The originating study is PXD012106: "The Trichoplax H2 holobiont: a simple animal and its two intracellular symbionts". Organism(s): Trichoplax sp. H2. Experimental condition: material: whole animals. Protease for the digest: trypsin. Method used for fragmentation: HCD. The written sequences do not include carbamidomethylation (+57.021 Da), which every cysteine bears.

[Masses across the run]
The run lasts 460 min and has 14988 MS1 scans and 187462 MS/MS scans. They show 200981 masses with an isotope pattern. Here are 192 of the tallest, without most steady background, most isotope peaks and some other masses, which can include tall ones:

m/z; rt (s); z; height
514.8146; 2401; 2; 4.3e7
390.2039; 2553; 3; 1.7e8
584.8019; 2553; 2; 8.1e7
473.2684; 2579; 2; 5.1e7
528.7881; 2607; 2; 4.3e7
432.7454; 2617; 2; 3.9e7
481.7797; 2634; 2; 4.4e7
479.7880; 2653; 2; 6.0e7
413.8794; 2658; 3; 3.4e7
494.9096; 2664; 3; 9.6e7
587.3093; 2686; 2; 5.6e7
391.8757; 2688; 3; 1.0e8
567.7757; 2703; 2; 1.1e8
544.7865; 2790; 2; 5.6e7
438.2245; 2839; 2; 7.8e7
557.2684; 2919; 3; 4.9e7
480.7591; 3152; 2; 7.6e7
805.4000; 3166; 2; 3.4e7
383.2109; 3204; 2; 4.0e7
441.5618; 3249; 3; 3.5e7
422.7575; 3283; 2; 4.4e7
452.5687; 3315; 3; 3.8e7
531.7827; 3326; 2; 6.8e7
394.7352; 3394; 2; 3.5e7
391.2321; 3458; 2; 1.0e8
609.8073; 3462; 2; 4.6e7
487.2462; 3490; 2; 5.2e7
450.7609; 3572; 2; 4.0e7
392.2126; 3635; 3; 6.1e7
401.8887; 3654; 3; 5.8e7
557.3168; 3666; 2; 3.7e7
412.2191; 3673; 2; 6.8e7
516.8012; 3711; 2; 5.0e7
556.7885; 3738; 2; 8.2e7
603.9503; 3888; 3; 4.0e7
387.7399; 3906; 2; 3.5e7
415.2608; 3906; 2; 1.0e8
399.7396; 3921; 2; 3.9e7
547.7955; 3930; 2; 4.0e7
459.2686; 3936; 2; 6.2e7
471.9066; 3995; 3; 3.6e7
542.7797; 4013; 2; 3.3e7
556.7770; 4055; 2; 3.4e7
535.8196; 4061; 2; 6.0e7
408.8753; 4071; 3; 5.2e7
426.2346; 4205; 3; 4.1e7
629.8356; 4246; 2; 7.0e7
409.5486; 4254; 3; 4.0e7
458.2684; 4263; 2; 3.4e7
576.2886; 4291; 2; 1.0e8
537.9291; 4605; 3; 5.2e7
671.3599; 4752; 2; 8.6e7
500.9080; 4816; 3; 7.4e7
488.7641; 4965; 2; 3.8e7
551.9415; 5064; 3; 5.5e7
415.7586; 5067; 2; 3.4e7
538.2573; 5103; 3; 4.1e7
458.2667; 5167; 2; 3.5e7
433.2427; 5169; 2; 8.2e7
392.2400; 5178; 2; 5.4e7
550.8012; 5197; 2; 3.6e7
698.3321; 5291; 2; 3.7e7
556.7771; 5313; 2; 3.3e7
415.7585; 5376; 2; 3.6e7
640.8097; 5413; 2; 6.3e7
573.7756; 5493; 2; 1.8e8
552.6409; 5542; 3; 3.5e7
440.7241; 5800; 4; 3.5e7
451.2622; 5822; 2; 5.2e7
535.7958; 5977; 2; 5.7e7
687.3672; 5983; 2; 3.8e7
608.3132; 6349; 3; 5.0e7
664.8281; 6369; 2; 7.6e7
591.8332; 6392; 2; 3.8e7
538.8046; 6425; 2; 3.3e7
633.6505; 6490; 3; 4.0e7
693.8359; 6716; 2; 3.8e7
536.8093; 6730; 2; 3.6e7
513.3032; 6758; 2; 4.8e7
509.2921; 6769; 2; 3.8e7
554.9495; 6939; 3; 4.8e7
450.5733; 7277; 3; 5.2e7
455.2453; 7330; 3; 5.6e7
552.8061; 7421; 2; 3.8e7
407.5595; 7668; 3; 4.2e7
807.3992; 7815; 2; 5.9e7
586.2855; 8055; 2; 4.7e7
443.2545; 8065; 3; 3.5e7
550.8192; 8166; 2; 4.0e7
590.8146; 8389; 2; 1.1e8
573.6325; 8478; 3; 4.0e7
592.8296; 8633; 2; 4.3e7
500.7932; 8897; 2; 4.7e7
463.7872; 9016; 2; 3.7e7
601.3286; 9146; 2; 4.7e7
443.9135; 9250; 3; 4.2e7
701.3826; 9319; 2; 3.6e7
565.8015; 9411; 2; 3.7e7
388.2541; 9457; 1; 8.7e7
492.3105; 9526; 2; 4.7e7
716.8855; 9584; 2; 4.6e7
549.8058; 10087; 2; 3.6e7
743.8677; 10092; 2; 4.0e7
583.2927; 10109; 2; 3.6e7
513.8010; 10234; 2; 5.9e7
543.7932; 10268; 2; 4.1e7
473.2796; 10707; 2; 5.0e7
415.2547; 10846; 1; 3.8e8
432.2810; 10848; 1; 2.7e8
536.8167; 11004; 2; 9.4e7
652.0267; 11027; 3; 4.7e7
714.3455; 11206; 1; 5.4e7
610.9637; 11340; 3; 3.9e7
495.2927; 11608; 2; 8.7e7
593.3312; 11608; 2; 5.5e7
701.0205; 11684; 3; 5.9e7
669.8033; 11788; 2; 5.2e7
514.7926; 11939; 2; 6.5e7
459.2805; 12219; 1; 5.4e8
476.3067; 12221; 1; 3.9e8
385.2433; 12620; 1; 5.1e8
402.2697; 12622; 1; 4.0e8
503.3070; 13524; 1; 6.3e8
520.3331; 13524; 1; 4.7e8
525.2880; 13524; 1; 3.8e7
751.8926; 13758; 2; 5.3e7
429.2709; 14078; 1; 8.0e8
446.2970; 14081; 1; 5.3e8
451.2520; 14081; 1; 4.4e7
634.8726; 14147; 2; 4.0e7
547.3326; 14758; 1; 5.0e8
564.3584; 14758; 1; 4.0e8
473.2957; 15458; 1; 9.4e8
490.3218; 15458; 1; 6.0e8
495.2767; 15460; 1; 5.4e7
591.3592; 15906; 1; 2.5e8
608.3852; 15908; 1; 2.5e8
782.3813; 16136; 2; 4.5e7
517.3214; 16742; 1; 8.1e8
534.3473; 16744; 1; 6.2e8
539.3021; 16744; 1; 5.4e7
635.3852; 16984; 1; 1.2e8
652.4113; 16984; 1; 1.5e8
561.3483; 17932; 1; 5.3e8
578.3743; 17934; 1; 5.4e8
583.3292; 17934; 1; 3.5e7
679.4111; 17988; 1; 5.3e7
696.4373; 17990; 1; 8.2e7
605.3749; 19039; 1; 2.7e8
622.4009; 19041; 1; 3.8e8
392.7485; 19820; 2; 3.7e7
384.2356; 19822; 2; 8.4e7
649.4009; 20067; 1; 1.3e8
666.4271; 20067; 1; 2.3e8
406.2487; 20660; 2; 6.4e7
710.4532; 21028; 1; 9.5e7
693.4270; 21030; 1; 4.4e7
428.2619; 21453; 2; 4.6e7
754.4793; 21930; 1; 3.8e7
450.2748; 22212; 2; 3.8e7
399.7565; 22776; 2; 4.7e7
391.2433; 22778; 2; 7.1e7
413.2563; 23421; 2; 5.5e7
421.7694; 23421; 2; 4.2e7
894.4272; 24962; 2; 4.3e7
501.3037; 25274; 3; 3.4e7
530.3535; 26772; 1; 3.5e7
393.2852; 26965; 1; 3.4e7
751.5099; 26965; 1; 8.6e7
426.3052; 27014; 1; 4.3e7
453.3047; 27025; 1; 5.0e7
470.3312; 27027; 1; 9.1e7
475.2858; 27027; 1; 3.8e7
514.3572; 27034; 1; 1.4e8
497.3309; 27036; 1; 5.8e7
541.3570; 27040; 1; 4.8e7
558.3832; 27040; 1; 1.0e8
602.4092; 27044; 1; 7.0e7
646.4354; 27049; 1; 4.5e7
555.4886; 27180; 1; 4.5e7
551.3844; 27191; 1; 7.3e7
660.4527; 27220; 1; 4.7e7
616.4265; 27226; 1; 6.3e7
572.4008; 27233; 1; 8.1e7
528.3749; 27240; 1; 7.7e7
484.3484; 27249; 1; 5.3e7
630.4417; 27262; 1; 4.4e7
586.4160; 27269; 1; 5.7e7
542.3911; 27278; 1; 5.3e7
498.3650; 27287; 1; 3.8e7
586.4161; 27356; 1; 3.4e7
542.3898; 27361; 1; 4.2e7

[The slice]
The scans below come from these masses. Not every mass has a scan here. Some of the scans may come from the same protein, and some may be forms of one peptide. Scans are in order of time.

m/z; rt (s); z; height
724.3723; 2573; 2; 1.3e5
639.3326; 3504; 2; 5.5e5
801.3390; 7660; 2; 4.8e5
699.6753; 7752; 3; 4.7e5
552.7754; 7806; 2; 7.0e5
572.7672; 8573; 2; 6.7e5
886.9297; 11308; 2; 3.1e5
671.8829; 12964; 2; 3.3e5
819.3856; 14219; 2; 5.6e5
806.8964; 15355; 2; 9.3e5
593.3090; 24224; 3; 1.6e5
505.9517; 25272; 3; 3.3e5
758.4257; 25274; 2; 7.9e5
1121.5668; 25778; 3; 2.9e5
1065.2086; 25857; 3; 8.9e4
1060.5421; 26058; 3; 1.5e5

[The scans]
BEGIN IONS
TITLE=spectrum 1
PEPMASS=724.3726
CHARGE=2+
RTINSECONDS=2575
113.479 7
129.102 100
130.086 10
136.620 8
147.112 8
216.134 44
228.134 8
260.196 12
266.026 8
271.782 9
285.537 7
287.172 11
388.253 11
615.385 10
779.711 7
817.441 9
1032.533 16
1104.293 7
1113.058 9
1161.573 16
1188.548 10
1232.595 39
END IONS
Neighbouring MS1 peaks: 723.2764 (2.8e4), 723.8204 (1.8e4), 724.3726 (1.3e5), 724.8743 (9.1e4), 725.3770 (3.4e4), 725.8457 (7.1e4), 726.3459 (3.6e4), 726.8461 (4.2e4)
Proposed sequence: SKAESQSDQVQIK
ID confidence: 0.99
Alternatives: -
Fragment ions:
m/z 129.102: y1-H2O
m/z 130.086: y1-NH3
m/z 147.112: y1
m/z 216.134: b2
m/z 228.134: int QV
m/z 260.196: y2
m/z 287.172: b3
m/z 388.253: y3
m/z 615.385: y5
m/z 817.441: y7
m/z 1032.533: y9
m/z 1161.573: y10
m/z 1188.548: b11
m/z 1232.595: y11

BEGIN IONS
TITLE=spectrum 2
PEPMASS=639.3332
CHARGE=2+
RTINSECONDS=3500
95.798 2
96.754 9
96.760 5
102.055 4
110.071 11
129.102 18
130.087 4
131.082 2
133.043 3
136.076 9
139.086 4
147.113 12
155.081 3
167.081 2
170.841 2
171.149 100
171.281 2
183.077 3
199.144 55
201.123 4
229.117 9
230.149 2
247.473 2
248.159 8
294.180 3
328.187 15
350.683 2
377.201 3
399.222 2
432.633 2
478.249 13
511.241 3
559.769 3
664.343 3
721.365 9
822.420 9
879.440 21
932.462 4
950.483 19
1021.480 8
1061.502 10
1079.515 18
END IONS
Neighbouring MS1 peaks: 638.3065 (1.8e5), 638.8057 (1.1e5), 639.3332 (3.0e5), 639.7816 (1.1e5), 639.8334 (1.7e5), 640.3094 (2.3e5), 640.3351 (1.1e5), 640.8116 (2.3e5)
Proposed sequence: VVEAGTGSVTETK
ID confidence: 0.99
Alternatives: -
Fragment ions:
m/z 102.055: imm(E)
m/z 129.102: y1-H2O
m/z 130.087: y1-NH3
m/z 147.113: y1
m/z 171.149: a2
m/z 199.144: b2
m/z 201.123: int VT
m/z 229.117: int VE
m/z 230.149: y2-H2O
m/z 248.159: y2
m/z 328.187: b3
m/z 377.201: y3
m/z 399.222: b4
m/z 478.249: y4
m/z 664.343: y6
m/z 721.365: y7
m/z 822.420: y8
m/z 879.440: y9
m/z 932.462: y10-H2O
m/z 950.483: y10
m/z 1061.502: y11-H2O
m/z 1079.515: y11

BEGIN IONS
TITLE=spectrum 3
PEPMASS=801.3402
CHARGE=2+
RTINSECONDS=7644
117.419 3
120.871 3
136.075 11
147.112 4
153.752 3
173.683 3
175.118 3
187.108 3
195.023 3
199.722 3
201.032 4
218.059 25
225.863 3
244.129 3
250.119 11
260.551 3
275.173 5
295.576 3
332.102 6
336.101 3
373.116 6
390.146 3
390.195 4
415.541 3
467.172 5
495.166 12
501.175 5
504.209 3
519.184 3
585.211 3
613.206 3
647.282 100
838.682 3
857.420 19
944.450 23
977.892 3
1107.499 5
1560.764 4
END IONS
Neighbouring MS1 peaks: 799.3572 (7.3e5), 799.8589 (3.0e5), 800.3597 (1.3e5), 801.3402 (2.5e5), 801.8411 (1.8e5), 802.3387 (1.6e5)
Proposed sequence: GCNYYSPIPCDQK
ID confidence: 0.99
Alternatives: -
Fragment ions:
m/z 136.075: imm(Y)
m/z 147.112: y1
m/z 218.059: b2
m/z 275.173: y2
m/z 332.102: b3
m/z 373.116: int PCD
m/z 390.195: y3
m/z 467.172: a4
m/z 495.166: b4
m/z 501.175: int PCDQ
m/z 647.282: y5
m/z 857.420: y7
m/z 944.450: y8

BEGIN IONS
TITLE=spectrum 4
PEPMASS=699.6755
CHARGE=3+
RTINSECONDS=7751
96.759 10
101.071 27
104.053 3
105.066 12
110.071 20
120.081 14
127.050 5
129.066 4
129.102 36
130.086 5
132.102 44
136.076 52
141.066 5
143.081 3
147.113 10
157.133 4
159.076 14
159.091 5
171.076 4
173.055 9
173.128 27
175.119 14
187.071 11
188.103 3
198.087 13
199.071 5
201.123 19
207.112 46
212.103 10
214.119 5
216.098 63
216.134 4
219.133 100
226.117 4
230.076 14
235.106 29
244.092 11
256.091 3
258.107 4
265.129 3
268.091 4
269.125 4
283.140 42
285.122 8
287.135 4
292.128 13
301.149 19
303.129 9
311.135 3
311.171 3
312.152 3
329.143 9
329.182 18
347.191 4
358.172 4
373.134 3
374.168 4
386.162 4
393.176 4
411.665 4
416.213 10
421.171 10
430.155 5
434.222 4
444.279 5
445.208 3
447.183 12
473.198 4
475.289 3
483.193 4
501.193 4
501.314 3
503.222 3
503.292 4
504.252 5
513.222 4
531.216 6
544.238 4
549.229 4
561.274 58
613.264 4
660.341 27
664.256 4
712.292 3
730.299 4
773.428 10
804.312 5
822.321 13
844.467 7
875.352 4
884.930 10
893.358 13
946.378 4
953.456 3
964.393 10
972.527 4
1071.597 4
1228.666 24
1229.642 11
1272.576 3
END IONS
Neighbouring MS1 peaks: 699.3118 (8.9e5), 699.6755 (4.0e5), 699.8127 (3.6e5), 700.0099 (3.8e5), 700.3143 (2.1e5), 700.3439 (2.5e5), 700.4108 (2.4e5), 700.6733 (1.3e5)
Proposed sequence: GDGVMNASHPSTVALVGSQNR
ID confidence: 0.99
Alternatives: -
Fragment ions:
m/z 101.071: imm(Q)
m/z 104.053: imm(M)
m/z 110.071: imm(H)
m/z 173.055: b2
m/z 175.119: y1
m/z 230.076: b3
m/z 301.149: a4
m/z 311.135: b4-H2O
m/z 329.143: b4
m/z 504.252: y4
m/z 561.274: y5
m/z 660.341: y6
m/z 773.428: y7
m/z 844.467: y8
m/z 1228.666: y12

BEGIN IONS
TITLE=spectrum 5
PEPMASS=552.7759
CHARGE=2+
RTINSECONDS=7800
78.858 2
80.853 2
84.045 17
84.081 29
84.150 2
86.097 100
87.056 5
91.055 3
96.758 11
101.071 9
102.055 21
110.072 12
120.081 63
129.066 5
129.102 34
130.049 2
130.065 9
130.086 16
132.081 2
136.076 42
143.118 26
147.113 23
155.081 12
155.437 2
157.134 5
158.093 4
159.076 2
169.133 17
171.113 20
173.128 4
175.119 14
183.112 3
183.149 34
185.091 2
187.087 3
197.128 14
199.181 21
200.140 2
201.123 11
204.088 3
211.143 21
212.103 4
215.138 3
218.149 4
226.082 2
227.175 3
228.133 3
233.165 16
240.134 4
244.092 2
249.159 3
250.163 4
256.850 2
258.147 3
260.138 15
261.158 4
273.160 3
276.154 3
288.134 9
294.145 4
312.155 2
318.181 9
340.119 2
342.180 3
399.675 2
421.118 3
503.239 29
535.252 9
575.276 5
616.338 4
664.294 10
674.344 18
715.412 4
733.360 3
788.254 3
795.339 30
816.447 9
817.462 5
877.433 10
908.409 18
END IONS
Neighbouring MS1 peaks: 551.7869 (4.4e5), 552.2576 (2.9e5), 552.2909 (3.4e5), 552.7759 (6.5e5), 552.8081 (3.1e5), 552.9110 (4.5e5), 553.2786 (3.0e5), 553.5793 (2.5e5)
Proposed sequence: VPLMECVEK
ID confidence: 0.99
Alternatives: -
Fragment ions:
m/z 84.045: imm(E-H2O)
m/z 84.081: imm(K-NH3)
m/z 86.097: imm(L/I)
m/z 102.055: imm(E)
m/z 129.102: y1-H2O
m/z 130.086: y1-NH3
m/z 147.113: y1
m/z 169.133: a2
m/z 197.128: b2
m/z 258.147: y2-H2O
m/z 276.154: y2
m/z 421.118: int MEC
m/z 503.239: y8²⁺
m/z 535.252: y4
m/z 664.294: y5
m/z 795.339: y6
m/z 908.409: y7

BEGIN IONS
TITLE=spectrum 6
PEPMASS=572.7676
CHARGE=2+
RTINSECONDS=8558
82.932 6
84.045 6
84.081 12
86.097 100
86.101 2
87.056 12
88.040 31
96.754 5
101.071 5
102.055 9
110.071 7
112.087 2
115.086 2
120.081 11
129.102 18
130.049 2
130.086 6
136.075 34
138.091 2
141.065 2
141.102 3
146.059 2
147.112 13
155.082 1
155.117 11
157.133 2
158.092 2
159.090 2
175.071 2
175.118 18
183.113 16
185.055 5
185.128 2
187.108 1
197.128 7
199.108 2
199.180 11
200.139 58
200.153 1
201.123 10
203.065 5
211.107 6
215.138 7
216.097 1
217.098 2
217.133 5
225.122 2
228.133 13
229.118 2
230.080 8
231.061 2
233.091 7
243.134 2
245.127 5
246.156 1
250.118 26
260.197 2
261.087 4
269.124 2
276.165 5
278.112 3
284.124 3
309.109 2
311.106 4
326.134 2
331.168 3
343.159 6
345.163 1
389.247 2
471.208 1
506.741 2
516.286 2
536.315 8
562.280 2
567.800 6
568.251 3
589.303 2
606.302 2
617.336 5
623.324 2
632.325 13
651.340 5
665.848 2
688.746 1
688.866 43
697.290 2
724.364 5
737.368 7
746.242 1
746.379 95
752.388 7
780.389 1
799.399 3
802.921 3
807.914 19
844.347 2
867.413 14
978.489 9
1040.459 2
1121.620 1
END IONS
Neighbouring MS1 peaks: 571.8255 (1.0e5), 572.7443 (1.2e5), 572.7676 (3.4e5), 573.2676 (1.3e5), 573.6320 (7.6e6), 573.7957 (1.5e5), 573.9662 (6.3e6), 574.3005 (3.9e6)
Proposed sequence: NYDTDFITR
ID confidence: 0.99
Alternatives: -
Fragment ions:
m/z 86.097: imm(L/I)
m/z 87.056: a1
m/z 88.040: imm(D)
m/z 112.087: imm(R-NH3)
m/z 120.081: imm(F)
m/z 136.075: imm(Y)
m/z 158.092: y1-NH3
m/z 175.118: y1
m/z 250.118: a2
m/z 261.087: b2-NH3
m/z 276.165: y2
m/z 278.112: b2
m/z 389.247: y3
m/z 506.741: y8-H2O²⁺
m/z 536.315: y4
m/z 651.340: y5
m/z 752.388: y6
m/z 867.413: y7
Another precursor seems to contribute: NLDIERPTYTNLNR/3 at m/z 573.63, with b2 228.133, b3 343.159, y4 516.286, y5 617.336, y6 780.389, y8 978.489

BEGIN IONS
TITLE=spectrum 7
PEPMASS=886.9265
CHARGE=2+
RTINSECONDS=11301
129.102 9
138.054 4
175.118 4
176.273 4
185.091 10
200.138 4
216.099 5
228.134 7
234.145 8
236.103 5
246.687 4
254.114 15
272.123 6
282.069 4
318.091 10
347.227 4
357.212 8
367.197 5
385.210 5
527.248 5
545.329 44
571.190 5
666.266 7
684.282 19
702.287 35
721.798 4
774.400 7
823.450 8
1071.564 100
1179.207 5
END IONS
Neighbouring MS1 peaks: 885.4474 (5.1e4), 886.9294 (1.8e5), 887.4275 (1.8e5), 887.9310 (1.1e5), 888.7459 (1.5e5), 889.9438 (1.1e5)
Proposed sequence: SDDPSSLPSINDPTISK
ID confidence: 0.90
Alternatives: -
Fragment ions:
m/z 129.102: y1-H2O
m/z 185.091: int PS
m/z 200.138: int IN-CO
m/z 228.134: int IN
m/z 234.145: y2
m/z 254.114: int PSS-H2O
m/z 272.123: int PSS
m/z 318.091: b3
m/z 347.227: y3
m/z 385.210: int PSSL
m/z 527.248: int PSIND
m/z 545.329: y5
m/z 571.190: b6-H2O
m/z 684.282: b7-H2O
m/z 702.287: b7
m/z 774.400: y7
m/z 1071.564: y10

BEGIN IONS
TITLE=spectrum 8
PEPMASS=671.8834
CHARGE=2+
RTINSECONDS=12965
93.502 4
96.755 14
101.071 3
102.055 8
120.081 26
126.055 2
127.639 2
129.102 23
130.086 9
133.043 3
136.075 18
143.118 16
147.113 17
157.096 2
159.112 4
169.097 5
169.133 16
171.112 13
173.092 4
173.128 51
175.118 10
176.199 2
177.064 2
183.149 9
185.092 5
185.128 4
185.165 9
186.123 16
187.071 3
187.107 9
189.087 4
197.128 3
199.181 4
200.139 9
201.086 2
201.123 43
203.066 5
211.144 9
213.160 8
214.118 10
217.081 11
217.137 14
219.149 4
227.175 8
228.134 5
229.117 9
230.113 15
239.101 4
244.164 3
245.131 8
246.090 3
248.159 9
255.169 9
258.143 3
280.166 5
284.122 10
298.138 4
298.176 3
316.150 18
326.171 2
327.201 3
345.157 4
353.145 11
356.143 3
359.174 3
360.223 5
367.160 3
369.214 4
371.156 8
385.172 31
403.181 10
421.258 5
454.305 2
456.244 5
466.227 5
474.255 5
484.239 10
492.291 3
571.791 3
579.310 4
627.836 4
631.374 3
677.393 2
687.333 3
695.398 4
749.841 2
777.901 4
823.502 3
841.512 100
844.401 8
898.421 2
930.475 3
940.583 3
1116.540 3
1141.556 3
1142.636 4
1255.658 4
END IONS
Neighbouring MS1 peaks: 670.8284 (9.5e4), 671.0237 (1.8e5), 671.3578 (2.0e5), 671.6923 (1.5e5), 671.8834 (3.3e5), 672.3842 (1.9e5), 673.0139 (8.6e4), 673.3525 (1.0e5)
Proposed sequence: SLDSVPLGTLNVK
ID confidence: 0.99
Alternatives: -
Fragment ions:
m/z 129.102: y1-H2O
m/z 130.086: y1-NH3
m/z 147.113: y1
m/z 173.128: a2
m/z 201.123: b2
m/z 298.138: b3-H2O
m/z 316.150: b3
m/z 327.201: int LNV
m/z 360.223: y3
m/z 369.214: int PLGT
m/z 385.172: b4-H2O
m/z 403.181: b4
m/z 421.258: y8²⁺
m/z 484.239: b5-H2O
m/z 631.374: y6
m/z 823.502: y8-H2O
m/z 841.512: y8
m/z 940.583: y9
m/z 1142.636: y11

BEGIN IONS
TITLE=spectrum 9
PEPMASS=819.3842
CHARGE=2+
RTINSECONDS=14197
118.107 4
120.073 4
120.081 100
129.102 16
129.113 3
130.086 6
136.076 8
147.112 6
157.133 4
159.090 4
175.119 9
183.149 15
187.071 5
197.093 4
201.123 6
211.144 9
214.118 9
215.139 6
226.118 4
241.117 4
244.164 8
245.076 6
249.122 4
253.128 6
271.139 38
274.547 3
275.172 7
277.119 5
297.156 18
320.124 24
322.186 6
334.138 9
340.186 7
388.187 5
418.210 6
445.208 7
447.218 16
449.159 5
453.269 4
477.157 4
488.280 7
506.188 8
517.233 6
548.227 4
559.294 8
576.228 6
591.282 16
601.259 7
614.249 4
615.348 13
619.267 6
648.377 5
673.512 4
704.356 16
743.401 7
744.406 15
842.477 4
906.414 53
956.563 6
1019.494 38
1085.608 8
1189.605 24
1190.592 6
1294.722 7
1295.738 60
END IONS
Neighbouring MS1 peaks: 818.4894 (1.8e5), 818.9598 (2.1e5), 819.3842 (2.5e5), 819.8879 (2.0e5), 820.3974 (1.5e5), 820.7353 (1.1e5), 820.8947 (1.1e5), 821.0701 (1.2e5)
Proposed sequence: DGFEGLLSDTDNVQK
ID confidence: 0.99
Alternatives: -
Fragment ions:
m/z 120.081: imm(F)
m/z 129.102: y1-H2O
m/z 130.086: y1-NH3
m/z 147.112: y1
m/z 187.071: int EG
m/z 201.123: int LS
m/z 214.118: int NV
m/z 249.122: int FE-CO
m/z 275.172: y2
m/z 277.119: int FE
m/z 320.124: b3
m/z 334.138: int GFE
m/z 449.159: b4
m/z 488.280: y4
m/z 506.188: b5
m/z 601.259: b6-H2O
m/z 619.267: b6
m/z 704.356: y6
m/z 906.414: y8
m/z 1019.494: y9
m/z 1189.605: y11

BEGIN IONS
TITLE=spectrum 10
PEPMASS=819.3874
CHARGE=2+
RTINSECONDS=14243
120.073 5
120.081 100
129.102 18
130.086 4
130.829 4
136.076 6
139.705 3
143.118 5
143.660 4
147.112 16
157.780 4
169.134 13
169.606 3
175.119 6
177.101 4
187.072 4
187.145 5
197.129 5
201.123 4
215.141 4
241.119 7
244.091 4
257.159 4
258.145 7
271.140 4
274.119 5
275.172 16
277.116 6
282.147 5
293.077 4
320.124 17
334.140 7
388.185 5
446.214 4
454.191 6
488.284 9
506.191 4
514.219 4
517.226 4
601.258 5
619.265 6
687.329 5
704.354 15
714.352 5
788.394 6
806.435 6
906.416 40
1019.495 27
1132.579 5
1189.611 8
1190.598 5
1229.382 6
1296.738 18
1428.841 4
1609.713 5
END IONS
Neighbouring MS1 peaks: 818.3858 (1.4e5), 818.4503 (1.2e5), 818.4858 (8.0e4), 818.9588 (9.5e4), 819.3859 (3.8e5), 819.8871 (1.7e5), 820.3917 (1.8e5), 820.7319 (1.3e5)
The same precursor as scan 9. Shared peaks include that scan's b6, y1, y2, y4, y6, y8, y9 and y11.
Proposed sequence: DGFEGLLSDTDNVQK
ID confidence: 0.99
Alternatives: -
Fragment ions:
m/z 120.081: imm(F)
m/z 129.102: y1-H2O
m/z 130.086: y1-NH3
m/z 147.112: y1
m/z 187.072: int EG
m/z 201.123: int LS
m/z 257.159: y2-H2O
m/z 258.145: y2-NH3
m/z 275.172: y2
m/z 277.116: int FE
m/z 320.124: b3
m/z 334.140: int GFE
m/z 488.284: y4
m/z 506.191: b5
m/z 601.258: b6-H2O
m/z 619.265: b6
m/z 687.329: y6-NH3
m/z 704.354: y6
m/z 714.352: b7-H2O
m/z 906.416: y8
m/z 1019.495: y9
m/z 1132.579: y10
m/z 1189.611: y11

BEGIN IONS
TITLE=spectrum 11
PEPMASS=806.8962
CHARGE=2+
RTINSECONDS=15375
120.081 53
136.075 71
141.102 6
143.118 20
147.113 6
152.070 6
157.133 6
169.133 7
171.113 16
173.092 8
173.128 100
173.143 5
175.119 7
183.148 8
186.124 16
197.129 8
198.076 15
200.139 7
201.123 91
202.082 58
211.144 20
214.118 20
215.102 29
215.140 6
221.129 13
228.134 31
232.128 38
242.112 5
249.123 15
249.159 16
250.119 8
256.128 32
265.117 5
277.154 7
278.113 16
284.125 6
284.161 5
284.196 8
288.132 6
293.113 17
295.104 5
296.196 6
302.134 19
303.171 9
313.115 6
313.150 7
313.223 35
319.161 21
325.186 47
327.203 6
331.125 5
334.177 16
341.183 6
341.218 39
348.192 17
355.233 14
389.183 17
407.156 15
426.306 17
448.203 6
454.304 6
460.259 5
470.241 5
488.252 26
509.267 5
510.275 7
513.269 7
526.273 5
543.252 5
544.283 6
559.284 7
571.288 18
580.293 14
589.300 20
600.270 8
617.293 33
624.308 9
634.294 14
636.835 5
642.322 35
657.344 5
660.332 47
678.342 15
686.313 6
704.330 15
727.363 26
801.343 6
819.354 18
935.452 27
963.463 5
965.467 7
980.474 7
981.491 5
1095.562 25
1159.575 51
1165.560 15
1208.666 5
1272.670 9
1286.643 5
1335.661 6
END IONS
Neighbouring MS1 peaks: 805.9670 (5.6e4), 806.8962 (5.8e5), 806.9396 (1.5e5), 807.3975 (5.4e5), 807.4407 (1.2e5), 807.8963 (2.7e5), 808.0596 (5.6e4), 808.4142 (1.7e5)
Proposed sequence: none found
Several fragments fit a peptide of similar m/z: AVGILPVTLDTPM(+15.99)NR/2 at m/z 806.94, with b2 171.113, y1 175.119, b3 228.134, b4 341.218, b5 454.304, y5 634.294, y8 963.463, y10 1159.575

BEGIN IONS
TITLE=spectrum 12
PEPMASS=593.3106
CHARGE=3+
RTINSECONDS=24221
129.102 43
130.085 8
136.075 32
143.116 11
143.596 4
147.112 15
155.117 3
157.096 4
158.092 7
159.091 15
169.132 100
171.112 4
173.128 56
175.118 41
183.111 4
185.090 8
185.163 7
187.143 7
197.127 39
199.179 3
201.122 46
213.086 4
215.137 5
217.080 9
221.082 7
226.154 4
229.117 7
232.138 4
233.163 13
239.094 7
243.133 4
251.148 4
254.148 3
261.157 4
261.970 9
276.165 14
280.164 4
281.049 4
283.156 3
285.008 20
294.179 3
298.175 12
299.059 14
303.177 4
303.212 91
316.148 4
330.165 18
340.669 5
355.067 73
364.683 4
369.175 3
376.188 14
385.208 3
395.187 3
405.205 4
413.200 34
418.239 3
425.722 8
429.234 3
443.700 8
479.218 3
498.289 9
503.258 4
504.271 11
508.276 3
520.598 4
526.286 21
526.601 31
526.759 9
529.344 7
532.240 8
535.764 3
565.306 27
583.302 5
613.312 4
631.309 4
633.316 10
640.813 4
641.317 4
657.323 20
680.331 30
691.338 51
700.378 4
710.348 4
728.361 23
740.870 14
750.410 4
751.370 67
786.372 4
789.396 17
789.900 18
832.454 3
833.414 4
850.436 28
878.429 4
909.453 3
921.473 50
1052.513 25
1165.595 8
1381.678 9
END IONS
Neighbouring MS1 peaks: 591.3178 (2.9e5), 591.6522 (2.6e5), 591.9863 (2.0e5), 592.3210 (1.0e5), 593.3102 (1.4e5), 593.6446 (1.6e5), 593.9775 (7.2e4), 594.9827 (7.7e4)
Proposed sequence: ISPVTDLMAVADFDKR
ID confidence: 0.99
Alternatives: -
Fragment ions:
m/z 143.116: int AV-CO
m/z 143.596: y2-NH3²⁺
m/z 157.096: int SP-CO
m/z 158.092: y1-NH3
m/z 169.132: int PV-CO
m/z 171.112: int AV
m/z 173.128: a2
m/z 175.118: y1
m/z 183.111: b2-H2O
m/z 185.090: int SP
m/z 197.127: int PV
m/z 201.122: b2
m/z 217.080: int TD
m/z 229.117: int DL
m/z 280.164: b3-H2O
m/z 283.156: y4²⁺
m/z 298.175: b3
m/z 303.212: y2
m/z 316.148: int VTD
m/z 330.165: int TDL
m/z 340.669: y5²⁺
m/z 376.188: y6²⁺
m/z 385.208: int SPVT
m/z 413.200: int PVTD
m/z 418.239: y3
m/z 425.722: y7²⁺
m/z 429.234: int VTDL
m/z 498.289: b5
m/z 526.286: int PVTDL
m/z 526.601: y14³⁺
m/z 526.759: y9²⁺
m/z 565.306: y4
m/z 583.302: y10²⁺
m/z 613.312: b6
m/z 640.813: y11²⁺
m/z 641.317: y11²⁺+i
m/z 657.323: int PVTDLM
m/z 680.331: y5
m/z 691.338: y12²⁺
m/z 740.870: y13²⁺
m/z 751.370: y6
m/z 789.396: y14²⁺
m/z 789.900: y14²⁺+i
m/z 833.414: y7-NH3
m/z 850.436: y7
m/z 921.473: y8
m/z 1052.513: y9
m/z 1165.595: y10
m/z 1381.678: y12

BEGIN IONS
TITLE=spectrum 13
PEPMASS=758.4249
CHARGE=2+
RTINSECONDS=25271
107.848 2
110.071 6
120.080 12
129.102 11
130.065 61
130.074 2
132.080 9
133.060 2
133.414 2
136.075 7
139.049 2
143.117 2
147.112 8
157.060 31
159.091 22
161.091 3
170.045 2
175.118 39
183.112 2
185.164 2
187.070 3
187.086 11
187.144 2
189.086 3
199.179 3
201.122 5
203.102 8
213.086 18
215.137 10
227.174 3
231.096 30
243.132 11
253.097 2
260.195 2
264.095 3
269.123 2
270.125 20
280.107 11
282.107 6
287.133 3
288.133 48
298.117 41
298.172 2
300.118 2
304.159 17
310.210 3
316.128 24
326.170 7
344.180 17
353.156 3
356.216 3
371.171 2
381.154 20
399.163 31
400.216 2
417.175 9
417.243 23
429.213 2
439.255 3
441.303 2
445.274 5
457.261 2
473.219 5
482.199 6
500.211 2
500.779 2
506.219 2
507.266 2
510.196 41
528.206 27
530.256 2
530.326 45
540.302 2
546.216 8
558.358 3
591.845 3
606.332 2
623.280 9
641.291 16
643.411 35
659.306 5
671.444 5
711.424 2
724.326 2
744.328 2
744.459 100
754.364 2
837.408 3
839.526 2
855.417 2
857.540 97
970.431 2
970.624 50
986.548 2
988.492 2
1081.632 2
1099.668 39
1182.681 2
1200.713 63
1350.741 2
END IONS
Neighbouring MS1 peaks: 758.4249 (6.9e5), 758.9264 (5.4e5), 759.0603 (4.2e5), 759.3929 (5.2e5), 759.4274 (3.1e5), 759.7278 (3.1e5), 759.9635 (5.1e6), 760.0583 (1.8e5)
Proposed sequence: EWTELLTILIER
ID confidence: 0.99
Alternatives: -
Fragment ions:
m/z 159.091: imm(W)
m/z 175.118: y1
m/z 187.144: int LT-CO
m/z 199.179: int LL-CO
m/z 203.102: int TE-CO
m/z 213.086: int TE-H2O
m/z 215.137: int LT
m/z 227.174: int LL
m/z 231.096: int TE
m/z 243.132: int EL
m/z 287.133: y2-NH3
m/z 288.133: a2
m/z 298.117: b2-H2O
m/z 304.159: y2
m/z 316.128: b2
m/z 326.170: int TEL-H2O
m/z 344.180: int TEL
m/z 356.216: int ELL
m/z 399.163: b3-H2O
m/z 400.216: y3-NH3
m/z 417.175: b3
m/z 417.243: y3
m/z 441.303: int LLTI
m/z 457.261: int TELL
m/z 528.206: b4-H2O
m/z 530.256: int WTEL
m/z 530.326: y4
m/z 546.216: b4
m/z 641.291: b5-H2O
m/z 643.411: y5
m/z 659.306: b5
m/z 744.459: y6
m/z 839.526: y7-H2O
m/z 855.417: b7-H2O
m/z 857.540: y7
m/z 970.624: y8
m/z 1099.668: y9
m/z 1200.713: y10

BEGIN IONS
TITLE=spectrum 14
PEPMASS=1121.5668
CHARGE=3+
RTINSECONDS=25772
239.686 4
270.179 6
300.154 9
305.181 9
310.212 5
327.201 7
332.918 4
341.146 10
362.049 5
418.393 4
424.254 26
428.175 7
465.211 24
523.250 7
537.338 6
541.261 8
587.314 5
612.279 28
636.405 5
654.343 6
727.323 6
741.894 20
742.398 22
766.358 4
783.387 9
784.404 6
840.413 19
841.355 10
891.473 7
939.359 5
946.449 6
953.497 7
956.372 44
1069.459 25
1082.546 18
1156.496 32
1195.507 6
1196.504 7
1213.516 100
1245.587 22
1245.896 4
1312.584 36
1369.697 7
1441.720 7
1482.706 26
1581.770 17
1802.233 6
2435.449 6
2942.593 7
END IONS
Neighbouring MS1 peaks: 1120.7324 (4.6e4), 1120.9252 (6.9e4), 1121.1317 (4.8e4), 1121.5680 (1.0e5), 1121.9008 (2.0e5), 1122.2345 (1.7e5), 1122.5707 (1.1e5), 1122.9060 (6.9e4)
Proposed sequence: GEIPENSLIEYPVLNIVGLVGSIDNDFCGTK
ID confidence: 0.99
Alternatives: -
Fragment ions:
m/z 270.179: int IVG
m/z 300.154: b3
m/z 305.181: y3
m/z 310.212: int PVL
m/z 327.201: int VLN
m/z 341.146: int PEN
m/z 424.254: int PVLN
m/z 428.175: int PENS
m/z 465.211: y4
m/z 537.338: int PVLNI
m/z 541.261: int PENSL
m/z 612.279: y5
m/z 636.405: int PVLNIV
m/z 654.343: int PENSLI
m/z 727.323: b7
m/z 840.413: b8
m/z 841.355: y7
m/z 939.359: y8-NH3
m/z 953.497: b9
m/z 956.372: y8
m/z 1069.459: y9
m/z 1082.546: b10
m/z 1156.496: y10
m/z 1195.507: y11-H2O
m/z 1196.504: y11-NH3
m/z 1213.516: y11
m/z 1245.587: b11
m/z 1312.584: y12
m/z 1441.720: b13
m/z 1482.706: y14
m/z 1581.770: y15

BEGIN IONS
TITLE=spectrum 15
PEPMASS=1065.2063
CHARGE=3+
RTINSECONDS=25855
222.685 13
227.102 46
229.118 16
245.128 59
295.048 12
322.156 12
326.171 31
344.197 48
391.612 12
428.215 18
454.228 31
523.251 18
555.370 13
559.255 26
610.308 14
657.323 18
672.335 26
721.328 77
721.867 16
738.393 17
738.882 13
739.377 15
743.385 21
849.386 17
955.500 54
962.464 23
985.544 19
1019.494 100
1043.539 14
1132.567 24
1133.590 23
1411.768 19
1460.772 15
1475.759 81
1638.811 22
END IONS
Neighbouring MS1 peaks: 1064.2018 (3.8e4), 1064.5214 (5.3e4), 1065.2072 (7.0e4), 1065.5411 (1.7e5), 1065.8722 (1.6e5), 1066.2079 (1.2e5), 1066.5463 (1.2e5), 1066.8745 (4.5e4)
Proposed sequence: MGAEAVLSLLESTVDTTPFVIGLQGNDM(+15.99)IR
ID confidence: 0.90
Alternatives: -
Fragment ions:
m/z 245.128: int PF
m/z 344.197: int PFV
m/z 559.255: b6
m/z 672.335: b7
m/z 721.328: y6
m/z 738.393: y13²⁺
m/z 849.386: y7
m/z 955.500: y9-CH4SO
m/z 962.464: y8
m/z 985.544: b10
m/z 1019.494: y9
m/z 1132.567: y10
m/z 1411.768: y13-CH4SO
m/z 1475.759: y13

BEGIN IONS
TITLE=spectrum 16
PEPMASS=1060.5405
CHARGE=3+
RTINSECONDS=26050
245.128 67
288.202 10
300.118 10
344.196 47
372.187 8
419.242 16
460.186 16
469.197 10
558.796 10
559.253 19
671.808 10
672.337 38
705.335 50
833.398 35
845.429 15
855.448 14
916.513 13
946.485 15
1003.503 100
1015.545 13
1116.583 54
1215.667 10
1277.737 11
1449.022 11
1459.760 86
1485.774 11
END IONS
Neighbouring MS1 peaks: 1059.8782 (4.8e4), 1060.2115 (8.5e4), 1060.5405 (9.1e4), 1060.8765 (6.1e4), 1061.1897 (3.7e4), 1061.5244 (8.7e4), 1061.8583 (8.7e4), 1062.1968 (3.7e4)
Proposed sequence: MGAEAVLSLLESTVDTTPFVIGLQGNDMIR selected as M+2
ID confidence: 0.90
Alternatives: -
Fragment ions:
m/z 245.128: int PF
m/z 288.202: y2
m/z 344.196: int PFV
m/z 419.242: y3
m/z 460.186: b5
m/z 558.796: y10²⁺
m/z 559.253: b6
m/z 672.337: b7
m/z 705.335: y6
m/z 833.398: y7
m/z 946.485: y8
m/z 1003.503: y9
m/z 1116.583: y10
m/z 1215.667: y11
m/z 1459.760: y13

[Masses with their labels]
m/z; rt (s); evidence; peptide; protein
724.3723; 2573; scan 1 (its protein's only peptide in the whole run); SKAESQSDQVQIK; PHD-type domain-containing protein (B3S1Y6) (rests on one peptide)
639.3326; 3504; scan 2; VVEAGTGSVTETK; Mediator of RNA polymerase II transcription subunit 1 (B3RQG3)
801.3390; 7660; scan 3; GCNYYSPIPCDQK; 6-phosphofructokinase (B3S470)
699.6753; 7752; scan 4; GDGVMNASHPSTVALVGSQNR; 6-phosphofructokinase (B3S470)
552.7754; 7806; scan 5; VPLMECVEK; 6-phosphofructokinase (B3S470)
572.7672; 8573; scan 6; NYDTDFITR; 6-phosphofructokinase (B3S470)
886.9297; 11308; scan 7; SDDPSSLPSINDPTISK; Mediator of RNA polymerase II transcription subunit 1 (B3RQG3)
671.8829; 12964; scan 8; SLDSVPLGTLNVK; Mediator of RNA polymerase II transcription subunit 1 (B3RQG3)
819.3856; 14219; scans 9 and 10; DGFEGLLSDTDNVQK; 6-phosphofructokinase (B3S470)
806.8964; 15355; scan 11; unknown; -
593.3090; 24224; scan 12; ISPVTDLMAVADFDKR; 6-phosphofructokinase (B3S470)
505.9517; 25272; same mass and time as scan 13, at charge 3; EWTELLTILIER; 6-phosphofructokinase (B3S470)
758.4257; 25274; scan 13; EWTELLTILIER; 6-phosphofructokinase (B3S470)
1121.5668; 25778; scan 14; GEIPENSLIEYPVLNIVGLVGSIDNDFCGTK; 6-phosphofructokinase (B3S470)
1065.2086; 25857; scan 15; MGAEAVLSLLESTVDTTPFVIGLQGNDM(+15.99)IR; 6-phosphofructokinase (B3S470)
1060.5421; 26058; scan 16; MGAEAVLSLLESTVDTTPFVIGLQGNDMIR selected as M+2; 6-phosphofructokinase (B3S470)

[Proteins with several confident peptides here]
- Scans 2, 7 and 8: 3 peptides of Mediator of RNA polymerase II transcription subunit 1 (TRIADDRAFT_54978, B3RQG3, Trichoplax adhaerens). These scans cover residues 436-448, 643-655 and 853-869 of its 928 residues.
- Scans 3, 4, 5, 6, 9, 10, 12, 13, 14, 15 and 16: 9 peptides of 6-phosphofructokinase (TRIADDRAFT_28803, B3S470, Trichoplax adhaerens). These scans cover residues 140-182, 325-363, 394-406, 444-458, 644-652, 707-727 and 731-746 of its 782 residues.